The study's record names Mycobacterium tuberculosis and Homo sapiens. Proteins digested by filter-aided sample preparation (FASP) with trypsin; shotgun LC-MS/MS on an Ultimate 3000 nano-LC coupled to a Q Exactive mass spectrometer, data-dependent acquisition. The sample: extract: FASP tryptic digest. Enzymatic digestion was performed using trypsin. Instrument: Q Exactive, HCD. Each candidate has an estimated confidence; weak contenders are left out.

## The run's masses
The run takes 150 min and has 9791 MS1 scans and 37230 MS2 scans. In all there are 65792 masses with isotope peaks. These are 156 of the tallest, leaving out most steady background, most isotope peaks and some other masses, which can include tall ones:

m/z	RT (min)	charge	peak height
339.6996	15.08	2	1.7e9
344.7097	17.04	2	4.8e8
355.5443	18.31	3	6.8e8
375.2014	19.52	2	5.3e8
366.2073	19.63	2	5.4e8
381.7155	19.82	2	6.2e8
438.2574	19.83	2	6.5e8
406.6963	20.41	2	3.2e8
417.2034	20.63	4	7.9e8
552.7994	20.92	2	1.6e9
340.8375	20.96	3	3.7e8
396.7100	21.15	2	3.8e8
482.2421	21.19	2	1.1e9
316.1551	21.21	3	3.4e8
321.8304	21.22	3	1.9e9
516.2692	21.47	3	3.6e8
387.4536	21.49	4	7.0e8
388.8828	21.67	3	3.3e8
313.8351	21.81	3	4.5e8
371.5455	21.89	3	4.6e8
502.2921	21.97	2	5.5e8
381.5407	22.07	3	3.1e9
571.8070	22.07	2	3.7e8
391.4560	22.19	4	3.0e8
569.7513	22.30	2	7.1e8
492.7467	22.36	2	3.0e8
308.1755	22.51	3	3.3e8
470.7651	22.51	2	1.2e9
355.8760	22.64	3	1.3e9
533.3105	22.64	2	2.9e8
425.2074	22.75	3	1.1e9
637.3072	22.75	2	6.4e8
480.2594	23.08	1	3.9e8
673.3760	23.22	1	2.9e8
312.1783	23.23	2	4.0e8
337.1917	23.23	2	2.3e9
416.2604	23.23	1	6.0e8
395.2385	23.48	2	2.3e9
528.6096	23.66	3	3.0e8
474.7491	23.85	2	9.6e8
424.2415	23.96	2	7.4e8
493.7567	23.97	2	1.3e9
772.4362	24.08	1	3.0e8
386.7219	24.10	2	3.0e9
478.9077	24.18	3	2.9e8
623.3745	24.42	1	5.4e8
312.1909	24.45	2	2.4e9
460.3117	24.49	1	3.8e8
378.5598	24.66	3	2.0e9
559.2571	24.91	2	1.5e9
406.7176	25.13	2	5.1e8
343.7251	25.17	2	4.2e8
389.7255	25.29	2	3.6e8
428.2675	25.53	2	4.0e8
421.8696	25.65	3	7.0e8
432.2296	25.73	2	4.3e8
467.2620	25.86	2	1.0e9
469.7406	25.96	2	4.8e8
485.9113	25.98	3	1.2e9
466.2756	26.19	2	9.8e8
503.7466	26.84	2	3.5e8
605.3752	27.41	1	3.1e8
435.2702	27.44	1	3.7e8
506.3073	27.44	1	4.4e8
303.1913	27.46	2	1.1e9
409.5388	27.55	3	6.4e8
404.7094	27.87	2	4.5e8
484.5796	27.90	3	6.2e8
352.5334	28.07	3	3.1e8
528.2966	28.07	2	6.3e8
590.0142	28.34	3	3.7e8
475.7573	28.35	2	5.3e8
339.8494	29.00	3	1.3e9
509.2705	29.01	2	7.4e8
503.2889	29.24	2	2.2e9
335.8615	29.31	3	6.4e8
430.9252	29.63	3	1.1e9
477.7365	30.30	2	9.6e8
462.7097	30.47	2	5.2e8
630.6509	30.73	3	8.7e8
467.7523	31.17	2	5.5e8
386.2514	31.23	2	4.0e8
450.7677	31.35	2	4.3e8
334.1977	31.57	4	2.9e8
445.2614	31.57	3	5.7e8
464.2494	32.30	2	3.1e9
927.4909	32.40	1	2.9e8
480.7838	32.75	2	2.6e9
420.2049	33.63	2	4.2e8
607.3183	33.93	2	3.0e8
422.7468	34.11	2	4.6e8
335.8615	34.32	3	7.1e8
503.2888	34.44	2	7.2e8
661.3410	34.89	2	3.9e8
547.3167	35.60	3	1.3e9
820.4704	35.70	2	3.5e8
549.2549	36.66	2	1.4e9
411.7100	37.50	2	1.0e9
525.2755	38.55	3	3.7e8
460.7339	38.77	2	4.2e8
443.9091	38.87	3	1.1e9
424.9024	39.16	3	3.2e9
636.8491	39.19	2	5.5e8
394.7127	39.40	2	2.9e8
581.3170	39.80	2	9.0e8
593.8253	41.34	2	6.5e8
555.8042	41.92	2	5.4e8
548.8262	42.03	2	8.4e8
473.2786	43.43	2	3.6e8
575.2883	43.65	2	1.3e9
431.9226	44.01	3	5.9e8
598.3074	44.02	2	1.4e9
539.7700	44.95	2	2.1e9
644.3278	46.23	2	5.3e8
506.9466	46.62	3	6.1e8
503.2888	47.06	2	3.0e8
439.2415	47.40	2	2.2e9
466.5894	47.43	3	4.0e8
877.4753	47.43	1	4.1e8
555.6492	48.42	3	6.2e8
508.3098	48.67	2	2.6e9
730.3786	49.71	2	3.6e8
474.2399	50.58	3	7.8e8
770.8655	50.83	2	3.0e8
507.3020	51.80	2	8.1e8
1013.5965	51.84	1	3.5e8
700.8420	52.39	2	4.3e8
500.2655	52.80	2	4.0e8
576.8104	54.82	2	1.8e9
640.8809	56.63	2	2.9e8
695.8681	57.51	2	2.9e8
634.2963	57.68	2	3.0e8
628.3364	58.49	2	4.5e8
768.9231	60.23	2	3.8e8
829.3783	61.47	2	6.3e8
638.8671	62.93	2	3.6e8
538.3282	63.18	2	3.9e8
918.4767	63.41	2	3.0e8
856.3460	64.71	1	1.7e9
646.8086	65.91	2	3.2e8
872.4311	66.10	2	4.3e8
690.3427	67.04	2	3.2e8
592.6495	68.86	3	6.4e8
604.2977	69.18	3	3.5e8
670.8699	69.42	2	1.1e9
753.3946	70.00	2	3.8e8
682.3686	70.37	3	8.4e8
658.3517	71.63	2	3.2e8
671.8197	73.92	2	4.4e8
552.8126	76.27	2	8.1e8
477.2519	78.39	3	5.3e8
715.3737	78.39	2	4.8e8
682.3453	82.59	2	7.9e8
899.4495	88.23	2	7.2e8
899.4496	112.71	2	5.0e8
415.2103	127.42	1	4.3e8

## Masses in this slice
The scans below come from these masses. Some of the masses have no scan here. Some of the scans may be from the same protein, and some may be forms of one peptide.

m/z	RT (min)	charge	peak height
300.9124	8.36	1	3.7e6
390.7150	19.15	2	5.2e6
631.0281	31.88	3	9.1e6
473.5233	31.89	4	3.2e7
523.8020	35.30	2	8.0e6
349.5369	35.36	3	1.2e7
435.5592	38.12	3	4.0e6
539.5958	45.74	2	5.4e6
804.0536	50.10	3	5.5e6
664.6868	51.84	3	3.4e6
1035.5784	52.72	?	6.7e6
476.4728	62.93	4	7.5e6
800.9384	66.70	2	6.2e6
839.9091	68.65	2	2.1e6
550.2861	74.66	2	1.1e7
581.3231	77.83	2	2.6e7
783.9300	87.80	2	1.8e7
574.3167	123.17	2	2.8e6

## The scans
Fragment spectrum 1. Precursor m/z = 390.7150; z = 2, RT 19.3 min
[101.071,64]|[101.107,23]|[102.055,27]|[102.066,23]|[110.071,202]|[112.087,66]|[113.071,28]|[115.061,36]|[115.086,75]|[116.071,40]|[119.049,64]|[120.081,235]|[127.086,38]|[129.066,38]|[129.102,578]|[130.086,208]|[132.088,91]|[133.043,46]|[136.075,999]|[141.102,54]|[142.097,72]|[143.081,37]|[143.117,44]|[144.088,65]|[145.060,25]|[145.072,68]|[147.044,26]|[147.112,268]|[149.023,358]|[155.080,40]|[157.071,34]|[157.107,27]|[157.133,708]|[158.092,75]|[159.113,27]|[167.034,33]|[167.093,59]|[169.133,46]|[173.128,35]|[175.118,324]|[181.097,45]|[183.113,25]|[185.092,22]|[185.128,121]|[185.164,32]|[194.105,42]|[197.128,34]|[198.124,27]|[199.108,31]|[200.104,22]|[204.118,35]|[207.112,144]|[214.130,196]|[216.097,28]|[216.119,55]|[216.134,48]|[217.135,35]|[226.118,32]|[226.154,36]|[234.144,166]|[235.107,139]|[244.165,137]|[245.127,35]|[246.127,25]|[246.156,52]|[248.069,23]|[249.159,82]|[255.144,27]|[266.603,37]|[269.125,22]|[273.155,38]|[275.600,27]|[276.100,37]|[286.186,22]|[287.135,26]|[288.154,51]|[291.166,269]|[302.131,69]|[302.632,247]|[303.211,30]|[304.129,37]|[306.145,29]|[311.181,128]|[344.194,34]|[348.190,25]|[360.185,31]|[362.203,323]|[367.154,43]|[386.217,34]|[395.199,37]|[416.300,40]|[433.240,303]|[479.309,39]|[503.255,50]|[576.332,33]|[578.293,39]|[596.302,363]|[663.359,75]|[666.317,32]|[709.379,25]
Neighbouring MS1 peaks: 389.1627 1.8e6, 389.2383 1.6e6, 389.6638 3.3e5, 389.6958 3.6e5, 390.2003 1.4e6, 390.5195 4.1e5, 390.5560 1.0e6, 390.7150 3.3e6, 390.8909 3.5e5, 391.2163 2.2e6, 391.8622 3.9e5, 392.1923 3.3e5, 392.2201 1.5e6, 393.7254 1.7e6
Peak annotations: 136.08 -> imm(Y), 157.13 -> a2, 129.10 -> y1-H2O, 596.30 -> y6, 362.20 -> y4, 433.24 -> y5, 291.17 -> y3, 147.11 -> y1, 130.09 -> y1-NH3, 234.14 -> y2, 207.11 -> internal YA-CO, 235.11 -> internal YA, 185.13 -> b2, 115.09 -> internal AA-CO, 101.07 -> internal AG-CO, 216.13 -> y2-H2O, 578.29 -> y6-H2O, 129.07 -> internal AG, 273.16 -> y3-H2O, 143.08 -> internal AA, 344.19 -> y4-H2O, 306.15 -> internal YAA, 216.10 -> internal AGS, 287.14 -> internal AAGS, 709.38 -> y7, 348.19 -> b3, 145.06 -> internal GS, 101.11 -> imm(K), 200.10 -> internal AAG
Candidates:
1) ALYAAGSK: very high
Source protein: Complement C4-B (C4B, P0C0L5) (or a close relative)

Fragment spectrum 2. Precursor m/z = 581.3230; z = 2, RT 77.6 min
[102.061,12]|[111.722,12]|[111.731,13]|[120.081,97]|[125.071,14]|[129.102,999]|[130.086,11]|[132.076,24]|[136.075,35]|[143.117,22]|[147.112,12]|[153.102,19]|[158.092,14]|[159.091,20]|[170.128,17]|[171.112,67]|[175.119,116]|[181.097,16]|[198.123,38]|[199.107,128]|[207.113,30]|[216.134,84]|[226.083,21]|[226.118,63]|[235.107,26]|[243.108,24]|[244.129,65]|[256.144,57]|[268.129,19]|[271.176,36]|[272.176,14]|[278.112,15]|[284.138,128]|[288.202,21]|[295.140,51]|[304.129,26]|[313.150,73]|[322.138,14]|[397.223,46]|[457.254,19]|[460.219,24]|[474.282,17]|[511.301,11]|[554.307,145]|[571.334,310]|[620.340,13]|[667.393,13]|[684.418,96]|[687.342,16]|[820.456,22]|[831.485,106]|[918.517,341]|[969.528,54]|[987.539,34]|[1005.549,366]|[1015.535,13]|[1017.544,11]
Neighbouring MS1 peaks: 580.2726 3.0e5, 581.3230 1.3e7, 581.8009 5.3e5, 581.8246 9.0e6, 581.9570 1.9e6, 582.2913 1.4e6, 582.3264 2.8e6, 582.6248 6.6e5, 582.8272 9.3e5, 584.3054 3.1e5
Peak annotations: 129.10 -> a1, 1005.55 -> y8, 918.52 -> y7, 571.33 -> y4, 554.31 -> y4-NH3, 284.14 -> internal PW, 175.12 -> y1, 831.49 -> y6, 120.08 -> imm(F), 684.42 -> y5, 216.13 -> a2, 313.15 -> b3-H2O, 244.13 -> b2, 226.12 -> b2-H2O, 256.14 -> internal PW-CO, 397.22 -> internal LPW, 271.18 -> y2-NH3, 207.11 -> internal SF-CO, 235.11 -> internal SF, 304.13 -> internal SSF-H2O, 460.22 -> b4-H2O, 288.20 -> y2, 159.09 -> imm(W), 457.25 -> y3-NH3, 474.28 -> y3, 158.09 -> y1-NH3, 322.14 -> internal SSF, 667.39 -> y5-NH3
Candidates:
1) [Carbamidomethyl]-VSSFLPWIR: high
Source protein: Cathepsin G (CTSG, P08311)

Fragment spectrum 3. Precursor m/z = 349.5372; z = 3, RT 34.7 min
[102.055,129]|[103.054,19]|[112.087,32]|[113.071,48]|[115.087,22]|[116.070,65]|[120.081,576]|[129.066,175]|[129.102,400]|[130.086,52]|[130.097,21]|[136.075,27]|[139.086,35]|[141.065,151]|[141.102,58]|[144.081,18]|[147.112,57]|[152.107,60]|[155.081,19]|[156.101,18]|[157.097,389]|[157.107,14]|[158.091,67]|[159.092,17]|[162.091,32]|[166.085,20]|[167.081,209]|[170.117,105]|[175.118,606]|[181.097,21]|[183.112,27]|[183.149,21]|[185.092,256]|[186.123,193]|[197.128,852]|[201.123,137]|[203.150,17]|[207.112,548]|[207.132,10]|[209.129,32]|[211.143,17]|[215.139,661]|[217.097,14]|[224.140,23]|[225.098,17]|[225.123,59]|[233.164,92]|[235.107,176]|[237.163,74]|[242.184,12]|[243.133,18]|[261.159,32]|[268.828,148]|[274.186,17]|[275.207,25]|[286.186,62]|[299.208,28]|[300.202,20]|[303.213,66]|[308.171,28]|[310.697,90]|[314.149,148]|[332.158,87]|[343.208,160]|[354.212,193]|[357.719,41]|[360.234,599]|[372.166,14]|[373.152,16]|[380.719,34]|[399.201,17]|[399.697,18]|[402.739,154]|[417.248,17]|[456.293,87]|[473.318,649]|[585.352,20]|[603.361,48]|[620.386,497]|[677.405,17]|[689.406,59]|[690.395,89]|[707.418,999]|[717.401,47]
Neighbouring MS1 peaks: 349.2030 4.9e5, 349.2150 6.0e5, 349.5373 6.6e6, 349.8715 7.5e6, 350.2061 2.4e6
Peak annotations: 707.42 -> y6, 215.14 -> a2, 473.32 -> y4, 175.12 -> y1, 360.23 -> y3, 120.08 -> imm(F), 207.11 -> internal SF-CO, 620.39 -> y5, 157.10 -> internal PS-CO, 185.09 -> internal PS, 167.08 -> internal PS-H2O, 354.21 -> y6^2, 186.12 -> internal GK, 235.11 -> internal SF, 343.21 -> y3-NH3, 402.74 -> y7^2, 268.83 -> y7^3, 314.15 -> internal PSF-H2O, 102.06 -> a1, 233.16 -> internal FL-CO, 310.70 -> y5^2, 690.40 -> y6-NH3, 456.29 -> y4-NH3, 332.16 -> internal PSF, 237.16 -> y4^2, 158.09 -> y1-NH3, 303.21 -> y2, 286.19 -> y2-NH3, 689.41 -> y6-H2O, 225.12 -> b2-H2O, 603.36 -> y5-NH3, 112.09 -> imm(R-NH3), 261.16 -> internal FL, 299.21 -> internal LGK, 183.15 -> internal LP-CO, 243.13 -> b2, 211.14 -> internal LP, 217.10 -> internal SF-H2O, 157.11 -> y1-H2O
Candidates:
1) ELPSFLGKR: very high
Source protein: Protein S100-A4 (S100A4, P26447)

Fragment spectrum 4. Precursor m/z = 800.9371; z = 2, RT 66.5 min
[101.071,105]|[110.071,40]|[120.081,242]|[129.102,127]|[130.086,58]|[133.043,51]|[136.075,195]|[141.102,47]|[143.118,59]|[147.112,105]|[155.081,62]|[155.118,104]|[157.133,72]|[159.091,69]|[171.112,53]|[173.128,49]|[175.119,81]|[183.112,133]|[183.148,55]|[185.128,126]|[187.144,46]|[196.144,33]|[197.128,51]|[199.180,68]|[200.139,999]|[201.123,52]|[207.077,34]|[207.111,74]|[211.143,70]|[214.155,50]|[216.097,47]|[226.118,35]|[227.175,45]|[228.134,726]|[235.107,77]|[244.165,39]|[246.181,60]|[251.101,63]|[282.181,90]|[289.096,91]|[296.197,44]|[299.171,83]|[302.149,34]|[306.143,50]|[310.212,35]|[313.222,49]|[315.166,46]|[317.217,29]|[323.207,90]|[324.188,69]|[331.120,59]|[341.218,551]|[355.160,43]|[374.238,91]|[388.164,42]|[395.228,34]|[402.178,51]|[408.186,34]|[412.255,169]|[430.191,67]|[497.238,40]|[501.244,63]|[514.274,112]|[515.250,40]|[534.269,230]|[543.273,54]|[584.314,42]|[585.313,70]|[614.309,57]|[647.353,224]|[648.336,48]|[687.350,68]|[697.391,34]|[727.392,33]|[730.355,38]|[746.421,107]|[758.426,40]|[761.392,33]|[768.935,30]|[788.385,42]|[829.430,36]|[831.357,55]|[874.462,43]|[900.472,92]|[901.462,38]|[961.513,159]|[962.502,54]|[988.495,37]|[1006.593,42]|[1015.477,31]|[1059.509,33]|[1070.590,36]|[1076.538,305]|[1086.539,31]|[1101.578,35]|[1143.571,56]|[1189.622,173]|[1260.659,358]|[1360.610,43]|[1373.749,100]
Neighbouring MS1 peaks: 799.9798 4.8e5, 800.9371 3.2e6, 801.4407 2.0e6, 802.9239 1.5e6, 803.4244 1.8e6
Peak annotations: 200.14 -> a2, 228.13 -> b2, 341.22 -> b3, 1260.66 -> y12, 1076.54 -> y10, 534.27 -> y5, 647.35 -> y6, 1189.62 -> y11, 412.26 -> b4, 961.51 -> y9, 129.10 -> y1-H2O, 185.13 -> internal IA, 746.42 -> y7, 147.11 -> y1, 101.07 -> imm(Q), 1373.75 -> y13, 289.10 -> internal C[Carbamidomethyl]GA, 374.24 -> y4, 323.21 -> b3-H2O, 157.13 -> internal IA-CO, 324.19 -> b3-NH3, 199.18 -> internal LI-CO, 430.19 -> internal DSQV, 246.18 -> y2, 143.12 -> internal AV-CO, 130.09 -> y1-NH3, 171.11 -> internal AV, 402.18 -> internal LC[Carbamidomethyl]GA, 133.04 -> imm(C(cam)), 313.22 -> a3, 216.10 -> internal SQ, 315.17 -> internal SQV, 227.18 -> internal LI, 388.16 -> internal C[Carbamidomethyl]GAV, 395.23 -> b4-NH3, 1059.51 -> y10-NH3, 727.39 -> b7, 317.22 -> y3
Candidates:
1) NLIAIDSQVLC[Carbamidomethyl]GAVK: very high
Source protein: Complement C3 (C3, P01024)

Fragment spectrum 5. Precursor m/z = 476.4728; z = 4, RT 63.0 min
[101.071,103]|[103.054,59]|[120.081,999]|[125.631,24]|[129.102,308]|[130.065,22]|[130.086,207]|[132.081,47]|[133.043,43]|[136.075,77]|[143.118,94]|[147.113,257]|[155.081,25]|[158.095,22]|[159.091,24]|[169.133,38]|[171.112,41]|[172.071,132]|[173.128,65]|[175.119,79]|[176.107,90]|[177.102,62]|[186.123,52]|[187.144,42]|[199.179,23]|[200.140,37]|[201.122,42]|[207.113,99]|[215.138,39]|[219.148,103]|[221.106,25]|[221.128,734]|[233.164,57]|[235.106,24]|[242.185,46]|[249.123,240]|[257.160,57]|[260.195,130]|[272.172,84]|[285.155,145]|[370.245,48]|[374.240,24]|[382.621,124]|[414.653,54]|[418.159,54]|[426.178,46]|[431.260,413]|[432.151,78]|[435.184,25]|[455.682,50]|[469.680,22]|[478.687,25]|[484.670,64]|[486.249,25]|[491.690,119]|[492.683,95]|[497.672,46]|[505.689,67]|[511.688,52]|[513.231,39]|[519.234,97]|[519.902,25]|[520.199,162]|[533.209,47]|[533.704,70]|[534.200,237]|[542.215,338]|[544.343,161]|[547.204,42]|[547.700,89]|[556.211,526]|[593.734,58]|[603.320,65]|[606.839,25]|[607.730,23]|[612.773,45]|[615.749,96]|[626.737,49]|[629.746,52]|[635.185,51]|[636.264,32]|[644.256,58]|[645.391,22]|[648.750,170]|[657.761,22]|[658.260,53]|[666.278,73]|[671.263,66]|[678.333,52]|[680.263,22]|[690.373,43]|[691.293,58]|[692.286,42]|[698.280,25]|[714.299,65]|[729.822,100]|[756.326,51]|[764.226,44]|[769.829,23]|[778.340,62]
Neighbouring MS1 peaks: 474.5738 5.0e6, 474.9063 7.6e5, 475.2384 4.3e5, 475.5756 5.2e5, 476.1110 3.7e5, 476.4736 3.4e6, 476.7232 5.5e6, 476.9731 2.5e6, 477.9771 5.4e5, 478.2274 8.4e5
Peak annotations: 120.08 -> imm(F), 221.13 -> a2, 431.26 -> y4, 129.10 -> y1-H2O, 147.11 -> y1, 249.12 -> b2, 130.09 -> y1-NH3, 544.34 -> y5, 285.16 -> internal LGN, 260.20 -> y2, 101.07 -> imm(Q), 729.82 -> y13^2, 778.34 -> y14^2, 242.19 -> y2-H2O, 133.04 -> imm(C(cam)), 374.24 -> y3, 769.83 -> y14-NH3^2, 645.39 -> y6
Candidates:
1) TFVPGC[Carbamidomethyl]QPGEFTLGNIK, carrying a calcium ion in place of two protons (+37.947 Da) at an undetermined site: high
Source protein: Neutrophil gelatinase-associated lipocalin (LCN2, P80188)

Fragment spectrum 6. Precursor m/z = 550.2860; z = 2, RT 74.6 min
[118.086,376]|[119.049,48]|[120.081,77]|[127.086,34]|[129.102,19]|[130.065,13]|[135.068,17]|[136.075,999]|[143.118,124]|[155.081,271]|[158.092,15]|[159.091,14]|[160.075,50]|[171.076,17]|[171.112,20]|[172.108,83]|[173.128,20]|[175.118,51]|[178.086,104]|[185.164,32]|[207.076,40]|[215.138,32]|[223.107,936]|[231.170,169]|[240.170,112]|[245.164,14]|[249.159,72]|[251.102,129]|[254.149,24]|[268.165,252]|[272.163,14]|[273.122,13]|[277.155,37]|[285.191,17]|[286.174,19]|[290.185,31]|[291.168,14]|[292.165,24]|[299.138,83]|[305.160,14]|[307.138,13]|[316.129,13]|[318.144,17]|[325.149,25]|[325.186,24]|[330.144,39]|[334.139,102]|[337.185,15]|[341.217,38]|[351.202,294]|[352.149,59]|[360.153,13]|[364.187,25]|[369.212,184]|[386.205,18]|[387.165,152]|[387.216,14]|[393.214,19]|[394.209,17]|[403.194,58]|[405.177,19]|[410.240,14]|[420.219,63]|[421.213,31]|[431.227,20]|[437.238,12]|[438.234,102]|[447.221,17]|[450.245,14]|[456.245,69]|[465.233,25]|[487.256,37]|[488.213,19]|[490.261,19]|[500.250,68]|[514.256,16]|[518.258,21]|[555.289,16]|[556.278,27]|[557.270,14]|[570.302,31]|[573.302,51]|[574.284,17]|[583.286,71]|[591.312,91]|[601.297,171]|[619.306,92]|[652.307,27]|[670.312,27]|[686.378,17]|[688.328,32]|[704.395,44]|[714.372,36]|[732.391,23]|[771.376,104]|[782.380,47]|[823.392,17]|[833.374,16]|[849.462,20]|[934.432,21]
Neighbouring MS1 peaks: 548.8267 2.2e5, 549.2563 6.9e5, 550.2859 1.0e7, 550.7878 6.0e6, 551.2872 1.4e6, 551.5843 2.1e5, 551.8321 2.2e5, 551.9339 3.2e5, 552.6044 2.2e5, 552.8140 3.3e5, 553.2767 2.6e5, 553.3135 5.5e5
Peak annotations: 136.08 -> imm(Y), 223.11 -> a2, 118.09 -> y1, 155.08 -> internal PG, 268.17 -> internal PGL, 369.21 -> internal PGLT, 601.30 -> b6-H2O, 231.17 -> y2, 387.17 -> b4-H2O, 251.10 -> b2, 143.12 -> internal GL-CO, 334.14 -> internal TSY-H2O, 619.31 -> b6, 591.31 -> a6, 249.16 -> internal YL-CO, 456.25 -> internal PGLTS, 500.25 -> b5-H2O, 352.15 -> internal TSY, 330.14 -> b3-H2O, 277.16 -> internal YL, 127.09 -> internal PG-CO, 688.33 -> b7-H2O, 215.14 -> internal LT, 364.19 -> internal SYL, 465.23 -> internal LTSY, 518.26 -> b5, 431.23 -> internal YPGL, 171.11 -> internal GL, 849.46 -> y8, 490.26 -> a5, 405.18 -> b4, 318.14 -> internal YPG
Candidates:
1) SYPGLTSYLV: very high
Source protein: Neutrophil gelatinase-associated lipocalin (LCN2, P80188)

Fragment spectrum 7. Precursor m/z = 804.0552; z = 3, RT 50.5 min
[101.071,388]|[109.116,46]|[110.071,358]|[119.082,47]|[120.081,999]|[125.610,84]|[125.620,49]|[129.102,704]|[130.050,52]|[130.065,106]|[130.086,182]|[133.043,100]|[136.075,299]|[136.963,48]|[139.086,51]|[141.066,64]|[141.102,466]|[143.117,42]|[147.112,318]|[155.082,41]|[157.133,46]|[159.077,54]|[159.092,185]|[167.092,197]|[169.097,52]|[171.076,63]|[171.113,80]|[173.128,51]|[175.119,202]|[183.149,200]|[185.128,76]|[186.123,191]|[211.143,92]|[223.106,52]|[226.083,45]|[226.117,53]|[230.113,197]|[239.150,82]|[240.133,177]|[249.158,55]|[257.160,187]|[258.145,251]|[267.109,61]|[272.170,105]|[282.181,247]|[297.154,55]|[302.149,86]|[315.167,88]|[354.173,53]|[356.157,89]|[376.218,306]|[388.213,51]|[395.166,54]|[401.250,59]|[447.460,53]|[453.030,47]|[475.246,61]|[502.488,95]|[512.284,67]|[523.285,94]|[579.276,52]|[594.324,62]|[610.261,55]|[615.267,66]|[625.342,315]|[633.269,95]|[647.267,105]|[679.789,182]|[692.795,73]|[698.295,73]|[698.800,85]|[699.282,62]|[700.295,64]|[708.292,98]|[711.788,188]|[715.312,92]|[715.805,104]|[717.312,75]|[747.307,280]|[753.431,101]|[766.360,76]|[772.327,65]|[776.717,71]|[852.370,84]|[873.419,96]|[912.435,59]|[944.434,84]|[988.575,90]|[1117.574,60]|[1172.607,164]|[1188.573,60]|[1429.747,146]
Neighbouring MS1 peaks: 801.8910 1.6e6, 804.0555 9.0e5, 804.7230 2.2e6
Peak annotations: 120.08 -> imm(F), 129.10 -> y1-H2O, 101.07 -> imm(Q), 110.07 -> imm(H), 147.11 -> y1, 376.22 -> y3, 747.31 -> b13^2, 258.15 -> y2-NH3, 282.18 -> internal ALP, 230.11 -> b4^2, 711.79 -> b12^2, 257.16 -> y2-H2O, 130.09 -> y1-NH3, 647.27 -> b11^2, 133.04 -> imm(C(cam)), 523.29 -> y4, 988.58 -> y9, 944.43 -> b17^2, 852.37 -> b15^2, 171.08 -> b3-NH3^2, 594.32 -> y5, 395.17 -> internal GHEA, 226.12 -> b2-NH3
Candidates:
1) K[Carbamidomethyl]GDTFSC[Carbamidomethyl]M[Oxidation]VGHEALPLAFTQK: very low
2) [Carbamidomethyl]-KGDTFSC[Carbamidomethyl]M[Oxidation]VGHEALPLAFTQK: very low
3) KGDTFSC[Carbamidomethyl]M[Oxidation]VGH[Carbamidomethyl]EALPLAFTQK: very low
Localization is not certain.
Source protein: Immunoglobulin heavy constant alpha 1 (IGHA1, P01876), if the peptide is right

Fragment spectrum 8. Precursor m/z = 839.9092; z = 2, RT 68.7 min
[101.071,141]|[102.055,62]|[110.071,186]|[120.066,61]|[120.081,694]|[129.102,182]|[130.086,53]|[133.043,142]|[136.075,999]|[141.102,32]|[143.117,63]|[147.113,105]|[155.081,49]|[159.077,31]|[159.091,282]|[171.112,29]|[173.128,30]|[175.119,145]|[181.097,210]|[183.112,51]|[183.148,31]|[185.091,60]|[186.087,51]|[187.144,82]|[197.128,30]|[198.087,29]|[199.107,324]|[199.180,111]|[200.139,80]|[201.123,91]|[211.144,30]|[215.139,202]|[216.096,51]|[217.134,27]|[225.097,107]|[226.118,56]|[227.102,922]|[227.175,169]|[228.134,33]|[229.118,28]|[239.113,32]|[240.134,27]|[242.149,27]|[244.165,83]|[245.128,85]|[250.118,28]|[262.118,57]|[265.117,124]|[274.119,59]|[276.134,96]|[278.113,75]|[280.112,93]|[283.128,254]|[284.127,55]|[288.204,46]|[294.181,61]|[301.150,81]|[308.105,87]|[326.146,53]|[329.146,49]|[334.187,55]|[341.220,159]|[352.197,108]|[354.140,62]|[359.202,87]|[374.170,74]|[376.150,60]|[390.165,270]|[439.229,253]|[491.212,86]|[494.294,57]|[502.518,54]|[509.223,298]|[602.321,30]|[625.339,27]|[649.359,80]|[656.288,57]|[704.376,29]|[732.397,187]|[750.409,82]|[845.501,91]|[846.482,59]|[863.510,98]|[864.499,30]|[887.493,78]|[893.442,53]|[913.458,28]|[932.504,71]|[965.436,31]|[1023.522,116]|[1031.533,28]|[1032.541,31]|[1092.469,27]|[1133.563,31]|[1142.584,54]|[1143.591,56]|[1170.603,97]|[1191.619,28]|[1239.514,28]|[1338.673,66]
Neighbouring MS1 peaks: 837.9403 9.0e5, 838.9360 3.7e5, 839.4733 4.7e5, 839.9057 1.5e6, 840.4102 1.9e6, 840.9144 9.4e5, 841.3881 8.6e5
Peak annotations: 136.08 -> imm(Y), 227.10 -> internal PE, 120.08 -> imm(F), 199.11 -> internal PE-CO, 509.22 -> y4, 390.17 -> internal PEY, 283.13 -> y2, 439.23 -> b4, 215.14 -> b2, 732.40 -> b7-H2O, 110.07 -> imm(H), 133.04 -> imm(C(cam)), 265.12 -> y2-H2O, 1023.52 -> b9, 352.20 -> b3, 225.10 -> internal HS, 863.51 -> b8, 1170.60 -> b10, 280.11 -> internal C[Carbamidomethyl]F-CO, 845.50 -> b8-H2O, 308.11 -> internal C[Carbamidomethyl]F, 491.21 -> y4-H2O, 245.13 -> internal FP, 750.41 -> b7, 187.14 -> a2, 649.36 -> b6, 374.17 -> internal FPE, 102.06 -> y1-H2O, 120.07 -> y1, 185.09 -> internal SP, 274.12 -> internal IC[Carbamidomethyl], 656.29 -> y5, 334.19 -> b3-H2O, 326.15 -> internal THS, 239.11 -> internal TH, 183.15 -> internal PL-CO, 211.14 -> internal PL, 197.13 -> b2-H2O, 217.13 -> internal FP-CO
Candidates:
1) ITHSPLTIC[Carbamidomethyl]FPEYT: very high
Source protein: Guanine nucleotide-binding protein G(i) subunit alpha-2 (GNAI2, P04899)

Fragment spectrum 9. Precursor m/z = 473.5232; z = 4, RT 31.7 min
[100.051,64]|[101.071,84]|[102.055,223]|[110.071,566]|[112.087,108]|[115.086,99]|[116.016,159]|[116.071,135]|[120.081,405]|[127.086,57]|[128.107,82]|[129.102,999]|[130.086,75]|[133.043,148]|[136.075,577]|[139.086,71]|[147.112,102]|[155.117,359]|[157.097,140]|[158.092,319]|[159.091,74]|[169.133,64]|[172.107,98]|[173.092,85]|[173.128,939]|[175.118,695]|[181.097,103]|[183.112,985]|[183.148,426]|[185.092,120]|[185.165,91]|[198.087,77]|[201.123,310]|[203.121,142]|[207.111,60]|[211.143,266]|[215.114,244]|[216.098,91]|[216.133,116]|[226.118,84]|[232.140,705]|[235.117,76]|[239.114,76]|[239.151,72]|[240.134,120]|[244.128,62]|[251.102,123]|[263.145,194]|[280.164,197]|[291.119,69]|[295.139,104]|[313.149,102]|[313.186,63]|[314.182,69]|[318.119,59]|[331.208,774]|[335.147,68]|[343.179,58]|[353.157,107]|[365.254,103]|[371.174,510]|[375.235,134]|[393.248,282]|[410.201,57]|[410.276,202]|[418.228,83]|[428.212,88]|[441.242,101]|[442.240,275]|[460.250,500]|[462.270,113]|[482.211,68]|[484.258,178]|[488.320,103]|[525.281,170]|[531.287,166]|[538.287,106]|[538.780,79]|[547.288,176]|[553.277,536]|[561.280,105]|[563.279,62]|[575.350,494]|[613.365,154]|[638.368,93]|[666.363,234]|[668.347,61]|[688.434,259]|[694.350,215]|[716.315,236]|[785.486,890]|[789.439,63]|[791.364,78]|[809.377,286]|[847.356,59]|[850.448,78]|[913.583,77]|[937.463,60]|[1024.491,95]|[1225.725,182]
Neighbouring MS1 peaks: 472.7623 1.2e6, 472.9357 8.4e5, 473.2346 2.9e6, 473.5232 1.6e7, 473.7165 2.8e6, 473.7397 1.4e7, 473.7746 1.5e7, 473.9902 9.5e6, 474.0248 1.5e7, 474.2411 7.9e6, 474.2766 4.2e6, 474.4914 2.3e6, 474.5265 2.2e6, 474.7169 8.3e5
Peak annotations: 183.11 -> b2-H2O, 173.13 -> a2, 785.49 -> y7, 175.12 -> y1, 110.07 -> imm(H), 575.35 -> y5, 158.09 -> y1-NH3, 201.12 -> b2, 393.25 -> y7^2, 688.43 -> y6, 666.36 -> b6, 1225.73 -> y11, 613.37 -> y11^2, 375.24 -> y3, 112.09 -> imm(R-NH3), 353.16 -> internal NTH, 295.14 -> internal PSQ-H2O, 488.32 -> y4, 313.15 -> internal PSQ, 441.24 -> internal PSQK, 101.07 -> imm(Q), 850.45 -> b8, 913.58 -> y8, 335.15 -> internal NTH-H2O, 789.44 -> y14^2
Candidates:
1) LSINTHPSQKPLSITVR: very high
Source protein: Complement C3 (C3, P01024)

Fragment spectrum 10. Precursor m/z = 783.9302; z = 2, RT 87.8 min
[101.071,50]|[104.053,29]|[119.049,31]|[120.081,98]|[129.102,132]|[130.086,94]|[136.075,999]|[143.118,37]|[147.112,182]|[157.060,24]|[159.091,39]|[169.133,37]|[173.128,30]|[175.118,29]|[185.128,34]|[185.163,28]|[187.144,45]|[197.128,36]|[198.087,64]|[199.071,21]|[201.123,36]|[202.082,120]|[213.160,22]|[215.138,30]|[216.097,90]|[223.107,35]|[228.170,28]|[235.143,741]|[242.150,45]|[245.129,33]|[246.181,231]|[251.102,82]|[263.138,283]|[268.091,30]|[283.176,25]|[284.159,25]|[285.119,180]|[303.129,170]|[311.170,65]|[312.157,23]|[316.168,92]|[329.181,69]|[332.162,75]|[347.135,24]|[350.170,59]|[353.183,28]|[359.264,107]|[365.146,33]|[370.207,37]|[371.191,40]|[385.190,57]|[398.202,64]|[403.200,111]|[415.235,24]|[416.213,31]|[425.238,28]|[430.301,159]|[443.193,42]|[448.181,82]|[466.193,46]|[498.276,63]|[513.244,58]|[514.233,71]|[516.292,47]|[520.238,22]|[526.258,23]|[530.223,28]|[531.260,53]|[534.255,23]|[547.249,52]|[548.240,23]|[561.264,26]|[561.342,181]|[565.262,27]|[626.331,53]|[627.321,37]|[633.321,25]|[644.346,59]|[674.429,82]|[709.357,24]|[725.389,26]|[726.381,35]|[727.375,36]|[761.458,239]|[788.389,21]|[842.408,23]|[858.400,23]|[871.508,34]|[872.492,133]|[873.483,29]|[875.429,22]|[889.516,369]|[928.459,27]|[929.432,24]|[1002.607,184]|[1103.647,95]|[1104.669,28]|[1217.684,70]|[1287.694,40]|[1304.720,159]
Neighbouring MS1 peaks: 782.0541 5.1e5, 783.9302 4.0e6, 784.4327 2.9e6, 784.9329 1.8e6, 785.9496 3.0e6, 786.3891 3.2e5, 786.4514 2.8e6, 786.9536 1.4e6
Peak annotations: 136.08 -> imm(Y), 235.14 -> a2, 889.52 -> y8, 263.14 -> b2, 761.46 -> y7, 246.18 -> y2, 1002.61 -> y9, 147.11 -> y1, 561.34 -> y5, 285.12 -> internal SNT-H2O, 303.13 -> internal SNT, 1304.72 -> y12, 430.30 -> y4, 872.49 -> y8-NH3, 129.10 -> y1-H2O, 202.08 -> internal SN, 403.20 -> internal SIMA, 359.26 -> y3, 1103.65 -> y10, 130.09 -> y1-NH3, 316.17 -> internal IMA, 216.10 -> internal NT, 251.10 -> internal YS, 674.43 -> y6, 332.16 -> b3-H2O, 1217.68 -> y11, 329.18 -> internal NTI, 311.17 -> internal NTI-H2O, 198.09 -> internal NT-H2O, 644.35 -> y12-NH3^2, 350.17 -> b3, 547.25 -> b5-H2O, 101.07 -> imm(Q), 466.19 -> internal YSNT, 187.14 -> internal TI-CO, 242.15 -> internal IQ, 1287.69 -> y12-NH3, 197.13 -> internal TI-H2O, 201.12 -> internal SI, 223.11 -> internal YS-CO, 871.51 -> y8-H2O, 185.13 -> internal AI, 245.13 -> b2-H2O, 365.15 -> internal YSN, 416.21 -> internal SNTI, 215.14 -> internal TI, 173.13 -> internal SI-CO, 104.05 -> imm(M), 228.17 -> y2-H2O, 185.16 -> internal IV-CO, 565.26 -> b5, 725.39 -> y13-H2O^2, 415.24 -> internal MAIV, 347.14 -> internal YSN-H2O, 548.24 -> b5-NH3, 213.16 -> internal IV, 875.43 -> b8-H2O, 788.39 -> b7-H2O
Candidates:
1) VYSNTIQSIMAIVK: very high
Source protein: Guanine nucleotide-binding protein G(i) subunit alpha-2 (GNAI2, P04899)

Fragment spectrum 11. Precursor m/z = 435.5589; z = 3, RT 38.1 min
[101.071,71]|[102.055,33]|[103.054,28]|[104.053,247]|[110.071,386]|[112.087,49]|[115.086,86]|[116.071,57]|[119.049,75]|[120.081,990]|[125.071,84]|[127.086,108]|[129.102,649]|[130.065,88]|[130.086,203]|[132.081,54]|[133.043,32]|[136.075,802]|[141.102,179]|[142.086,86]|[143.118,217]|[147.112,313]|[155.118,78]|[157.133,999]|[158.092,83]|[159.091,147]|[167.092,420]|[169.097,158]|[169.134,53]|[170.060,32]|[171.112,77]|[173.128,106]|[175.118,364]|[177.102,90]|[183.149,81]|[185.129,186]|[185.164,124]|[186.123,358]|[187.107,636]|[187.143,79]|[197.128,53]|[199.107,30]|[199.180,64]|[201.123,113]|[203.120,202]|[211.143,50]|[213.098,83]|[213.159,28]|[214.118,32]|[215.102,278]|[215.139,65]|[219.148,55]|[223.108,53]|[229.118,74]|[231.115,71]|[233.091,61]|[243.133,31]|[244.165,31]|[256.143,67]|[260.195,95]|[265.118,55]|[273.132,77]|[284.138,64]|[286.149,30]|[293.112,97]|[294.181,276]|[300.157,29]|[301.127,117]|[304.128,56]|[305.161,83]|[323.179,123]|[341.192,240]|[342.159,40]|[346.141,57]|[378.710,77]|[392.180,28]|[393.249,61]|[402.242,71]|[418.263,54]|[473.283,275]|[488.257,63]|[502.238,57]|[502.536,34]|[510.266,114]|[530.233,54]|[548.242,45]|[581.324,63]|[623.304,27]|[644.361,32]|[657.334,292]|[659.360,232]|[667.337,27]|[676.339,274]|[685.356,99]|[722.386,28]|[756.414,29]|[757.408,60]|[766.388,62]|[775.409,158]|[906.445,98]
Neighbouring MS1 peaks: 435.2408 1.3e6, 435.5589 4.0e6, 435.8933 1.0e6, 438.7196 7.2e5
Peak annotations: 157.13 -> a2, 120.08 -> imm(F), 129.10 -> y1-H2O, 110.07 -> imm(H), 147.11 -> y1, 676.34 -> y5, 104.05 -> imm(M), 341.19 -> y2, 130.09 -> y1-NH3, 185.13 -> b2, 775.41 -> y6, 323.18 -> y2-H2O, 906.45 -> y7, 488.26 -> y3, 757.41 -> y6-H2O, 346.14 -> internal DVM, 530.23 -> internal STFH[Carbamidomethyl], 286.15 -> y4-H2O^2, 300.16 -> b3
Candidates:
1) ALDVMVSTFH[Carbamidomethyl]K: moderate
Source protein: Protein S100-A4 (S100A4, P26447), if the peptide is right

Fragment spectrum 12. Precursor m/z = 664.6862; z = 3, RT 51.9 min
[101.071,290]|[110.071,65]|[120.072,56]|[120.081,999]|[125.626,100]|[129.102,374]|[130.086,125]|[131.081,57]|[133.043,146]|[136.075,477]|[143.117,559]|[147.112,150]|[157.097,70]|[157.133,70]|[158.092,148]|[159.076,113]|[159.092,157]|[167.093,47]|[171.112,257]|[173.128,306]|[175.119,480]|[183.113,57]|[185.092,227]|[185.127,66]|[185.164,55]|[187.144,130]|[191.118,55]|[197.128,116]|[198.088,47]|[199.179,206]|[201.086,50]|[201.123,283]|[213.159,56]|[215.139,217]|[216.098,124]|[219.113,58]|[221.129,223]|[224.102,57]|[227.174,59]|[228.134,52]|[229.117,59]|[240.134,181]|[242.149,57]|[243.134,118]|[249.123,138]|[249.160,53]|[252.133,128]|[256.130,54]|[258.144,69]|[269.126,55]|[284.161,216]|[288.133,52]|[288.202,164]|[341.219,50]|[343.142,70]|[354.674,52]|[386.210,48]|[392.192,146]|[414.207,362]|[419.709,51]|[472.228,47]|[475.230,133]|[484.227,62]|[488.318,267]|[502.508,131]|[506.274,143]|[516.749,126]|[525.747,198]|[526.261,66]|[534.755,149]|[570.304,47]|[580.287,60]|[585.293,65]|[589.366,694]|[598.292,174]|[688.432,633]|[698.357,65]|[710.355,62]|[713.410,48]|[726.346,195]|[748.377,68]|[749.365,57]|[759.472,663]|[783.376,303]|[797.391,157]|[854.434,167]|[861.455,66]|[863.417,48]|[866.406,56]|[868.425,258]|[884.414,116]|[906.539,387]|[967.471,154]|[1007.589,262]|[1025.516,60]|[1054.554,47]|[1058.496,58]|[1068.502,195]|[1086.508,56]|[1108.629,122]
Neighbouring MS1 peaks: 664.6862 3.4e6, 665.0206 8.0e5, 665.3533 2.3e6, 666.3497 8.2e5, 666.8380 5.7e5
Peak annotations: 120.08 -> imm(F), 589.37 -> y5, 759.47 -> y7, 688.43 -> y6, 143.12 -> internal AV-CO, 175.12 -> y1, 906.54 -> y8, 414.21 -> b3, 173.13 -> internal VT-CO, 783.38 -> b7, 101.07 -> imm(Q), 201.12 -> internal VT, 488.32 -> y4, 1007.59 -> y9, 171.11 -> internal AV, 185.09 -> internal PS, 221.13 -> internal TF-CO, 199.18 -> internal IL-CO, 1068.50 -> b10-H2O, 726.35 -> b6, 598.29 -> b5, 854.43 -> y16^2, 288.20 -> y2, 967.47 -> b9-H2O, 534.76 -> b10-H2O^2, 158.09 -> y1-NH3, 392.19 -> b7^2, 249.12 -> internal TF, 216.10 -> internal SQ, 1108.63 -> y10, 884.41 -> b8, 159.08 -> internal GT, 157.10 -> internal PS-CO, 698.36 -> a6, 484.23 -> b9-H2O^2, 580.29 -> b5-H2O, 227.17 -> internal IL, 219.11 -> internal FA, 131.08 -> internal GT-CO, 183.11 -> internal VT-H2O, 1086.51 -> b10, 866.41 -> b8-H2O, 191.12 -> internal FA-CO, 256.13 -> b4^2, 354.67 -> b6-H2O^2, 386.21 -> a3, 198.09 -> internal SQ-H2O
Candidates:
1) RQEPSQGTTTFAVTSILR: very high
Source protein: Immunoglobulin heavy constant alpha 1 (IGHA1, P01876)

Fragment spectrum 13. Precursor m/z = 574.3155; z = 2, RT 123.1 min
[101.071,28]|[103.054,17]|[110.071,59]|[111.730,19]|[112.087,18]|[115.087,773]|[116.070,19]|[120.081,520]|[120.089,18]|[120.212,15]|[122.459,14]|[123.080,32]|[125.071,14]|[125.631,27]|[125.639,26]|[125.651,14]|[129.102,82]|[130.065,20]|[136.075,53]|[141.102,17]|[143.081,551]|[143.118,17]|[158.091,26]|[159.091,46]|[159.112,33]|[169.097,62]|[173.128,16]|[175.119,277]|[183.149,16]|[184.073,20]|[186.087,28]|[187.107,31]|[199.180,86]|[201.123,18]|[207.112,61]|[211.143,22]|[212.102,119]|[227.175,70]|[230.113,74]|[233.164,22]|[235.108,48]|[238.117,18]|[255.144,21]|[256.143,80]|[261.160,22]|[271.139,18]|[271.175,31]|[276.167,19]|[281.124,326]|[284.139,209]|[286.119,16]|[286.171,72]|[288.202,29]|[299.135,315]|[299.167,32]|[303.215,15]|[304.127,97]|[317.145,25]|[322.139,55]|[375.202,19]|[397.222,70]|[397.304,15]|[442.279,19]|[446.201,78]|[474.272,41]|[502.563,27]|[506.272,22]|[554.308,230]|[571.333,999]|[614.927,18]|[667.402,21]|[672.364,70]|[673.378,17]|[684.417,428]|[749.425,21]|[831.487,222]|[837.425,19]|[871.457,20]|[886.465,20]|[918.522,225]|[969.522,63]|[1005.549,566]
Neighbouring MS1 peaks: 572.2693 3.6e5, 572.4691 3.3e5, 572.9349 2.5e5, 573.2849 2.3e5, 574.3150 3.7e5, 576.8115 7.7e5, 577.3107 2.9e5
Compared with scan 2, the neutral mass is about 14.01 Da lighter. Recurring here: scan 2's y1, y2, y4, y5, y6, y7 and y8. Shifted by that mass: that scan's b2 to 230.11.
Peak annotations: 571.33 -> y4, 115.09 -> a1, 1005.55 -> y8, 143.08 -> b1, 120.08 -> imm(F), 684.42 -> y5, 299.14 -> b3-H2O, 175.12 -> y1, 554.31 -> y4-NH3, 918.52 -> y7, 831.49 -> y6, 284.14 -> internal PW, 212.10 -> b2-H2O, 304.13 -> internal SSF-H2O, 256.14 -> internal PW-CO, 446.20 -> b4-H2O, 230.11 -> b2, 286.17 -> y4^2, 397.22 -> internal LPW, 207.11 -> internal SF-CO, 322.14 -> internal SSF, 235.11 -> internal SF, 159.09 -> imm(W), 271.18 -> y2-NH3, 288.20 -> y2, 158.09 -> y1-NH3, 317.15 -> b3, 211.14 -> internal LP, 261.16 -> internal FL, 233.16 -> internal FL-CO, 112.09 -> imm(R-NH3), 183.15 -> internal LP-CO
Candidates:
1) [Carbamyl]-VSSFLPWIR: high
Source protein: Cathepsin G (CTSG, P08311)

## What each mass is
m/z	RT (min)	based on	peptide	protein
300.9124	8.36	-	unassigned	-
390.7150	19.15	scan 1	ALYAAGSK	C4B (or a close relative)
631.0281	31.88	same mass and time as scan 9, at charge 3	LSINTHPSQKPLSITVR	C3
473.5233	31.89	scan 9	LSINTHPSQKPLSITVR	C3
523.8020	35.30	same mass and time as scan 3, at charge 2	ELPSFLGKR	S100A4
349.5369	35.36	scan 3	ELPSFLGKR	S100A4
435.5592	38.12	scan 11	ALDVMVSTFH[Carbamidomethyl]K (uncertain)	S100A4, if the peptide is right
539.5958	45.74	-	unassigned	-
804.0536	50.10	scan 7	K[Carbamidomethyl]GDTFSC[Carbamidomethyl]M[Oxidation]VGHEALPLAFTQK (only a guess)	IGHA1, if the peptide is right
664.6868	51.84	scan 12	RQEPSQGTTTFAVTSILR	IGHA1
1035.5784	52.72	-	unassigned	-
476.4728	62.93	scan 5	TFVPGC[Carbamidomethyl]QPGEFTLGNIK with a calcium ion in place of two protons (+37.947 Da) (unlocalised)	LCN2
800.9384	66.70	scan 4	NLIAIDSQVLC[Carbamidomethyl]GAVK	C3
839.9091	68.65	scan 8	ITHSPLTIC[Carbamidomethyl]FPEYT	GNAI2
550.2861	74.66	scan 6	SYPGLTSYLV	LCN2
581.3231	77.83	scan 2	[Carbamidomethyl]-VSSFLPWIR	CTSG
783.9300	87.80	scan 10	VYSNTIQSIMAIVK	GNAI2
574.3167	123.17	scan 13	[Carbamyl]-VSSFLPWIR	CTSG

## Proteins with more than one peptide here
- Scans 4 and 9: 2 peptides of Complement C3 (C3, P01024). These scans cover residues 409-425 and 1091-1105 of its 1663 residues.
- Scans 5 and 6: 2 peptides of Neutrophil gelatinase-associated lipocalin (LCN2, P80188). These scans cover residues 102-128 of its 198 residues.
- Scans 8 and 10: 2 peptides of Guanine nucleotide-binding protein G(i) subunit alpha-2 (GNAI2, P04899). These scans cover residues 73-86 and 279-292 of its 355 residues.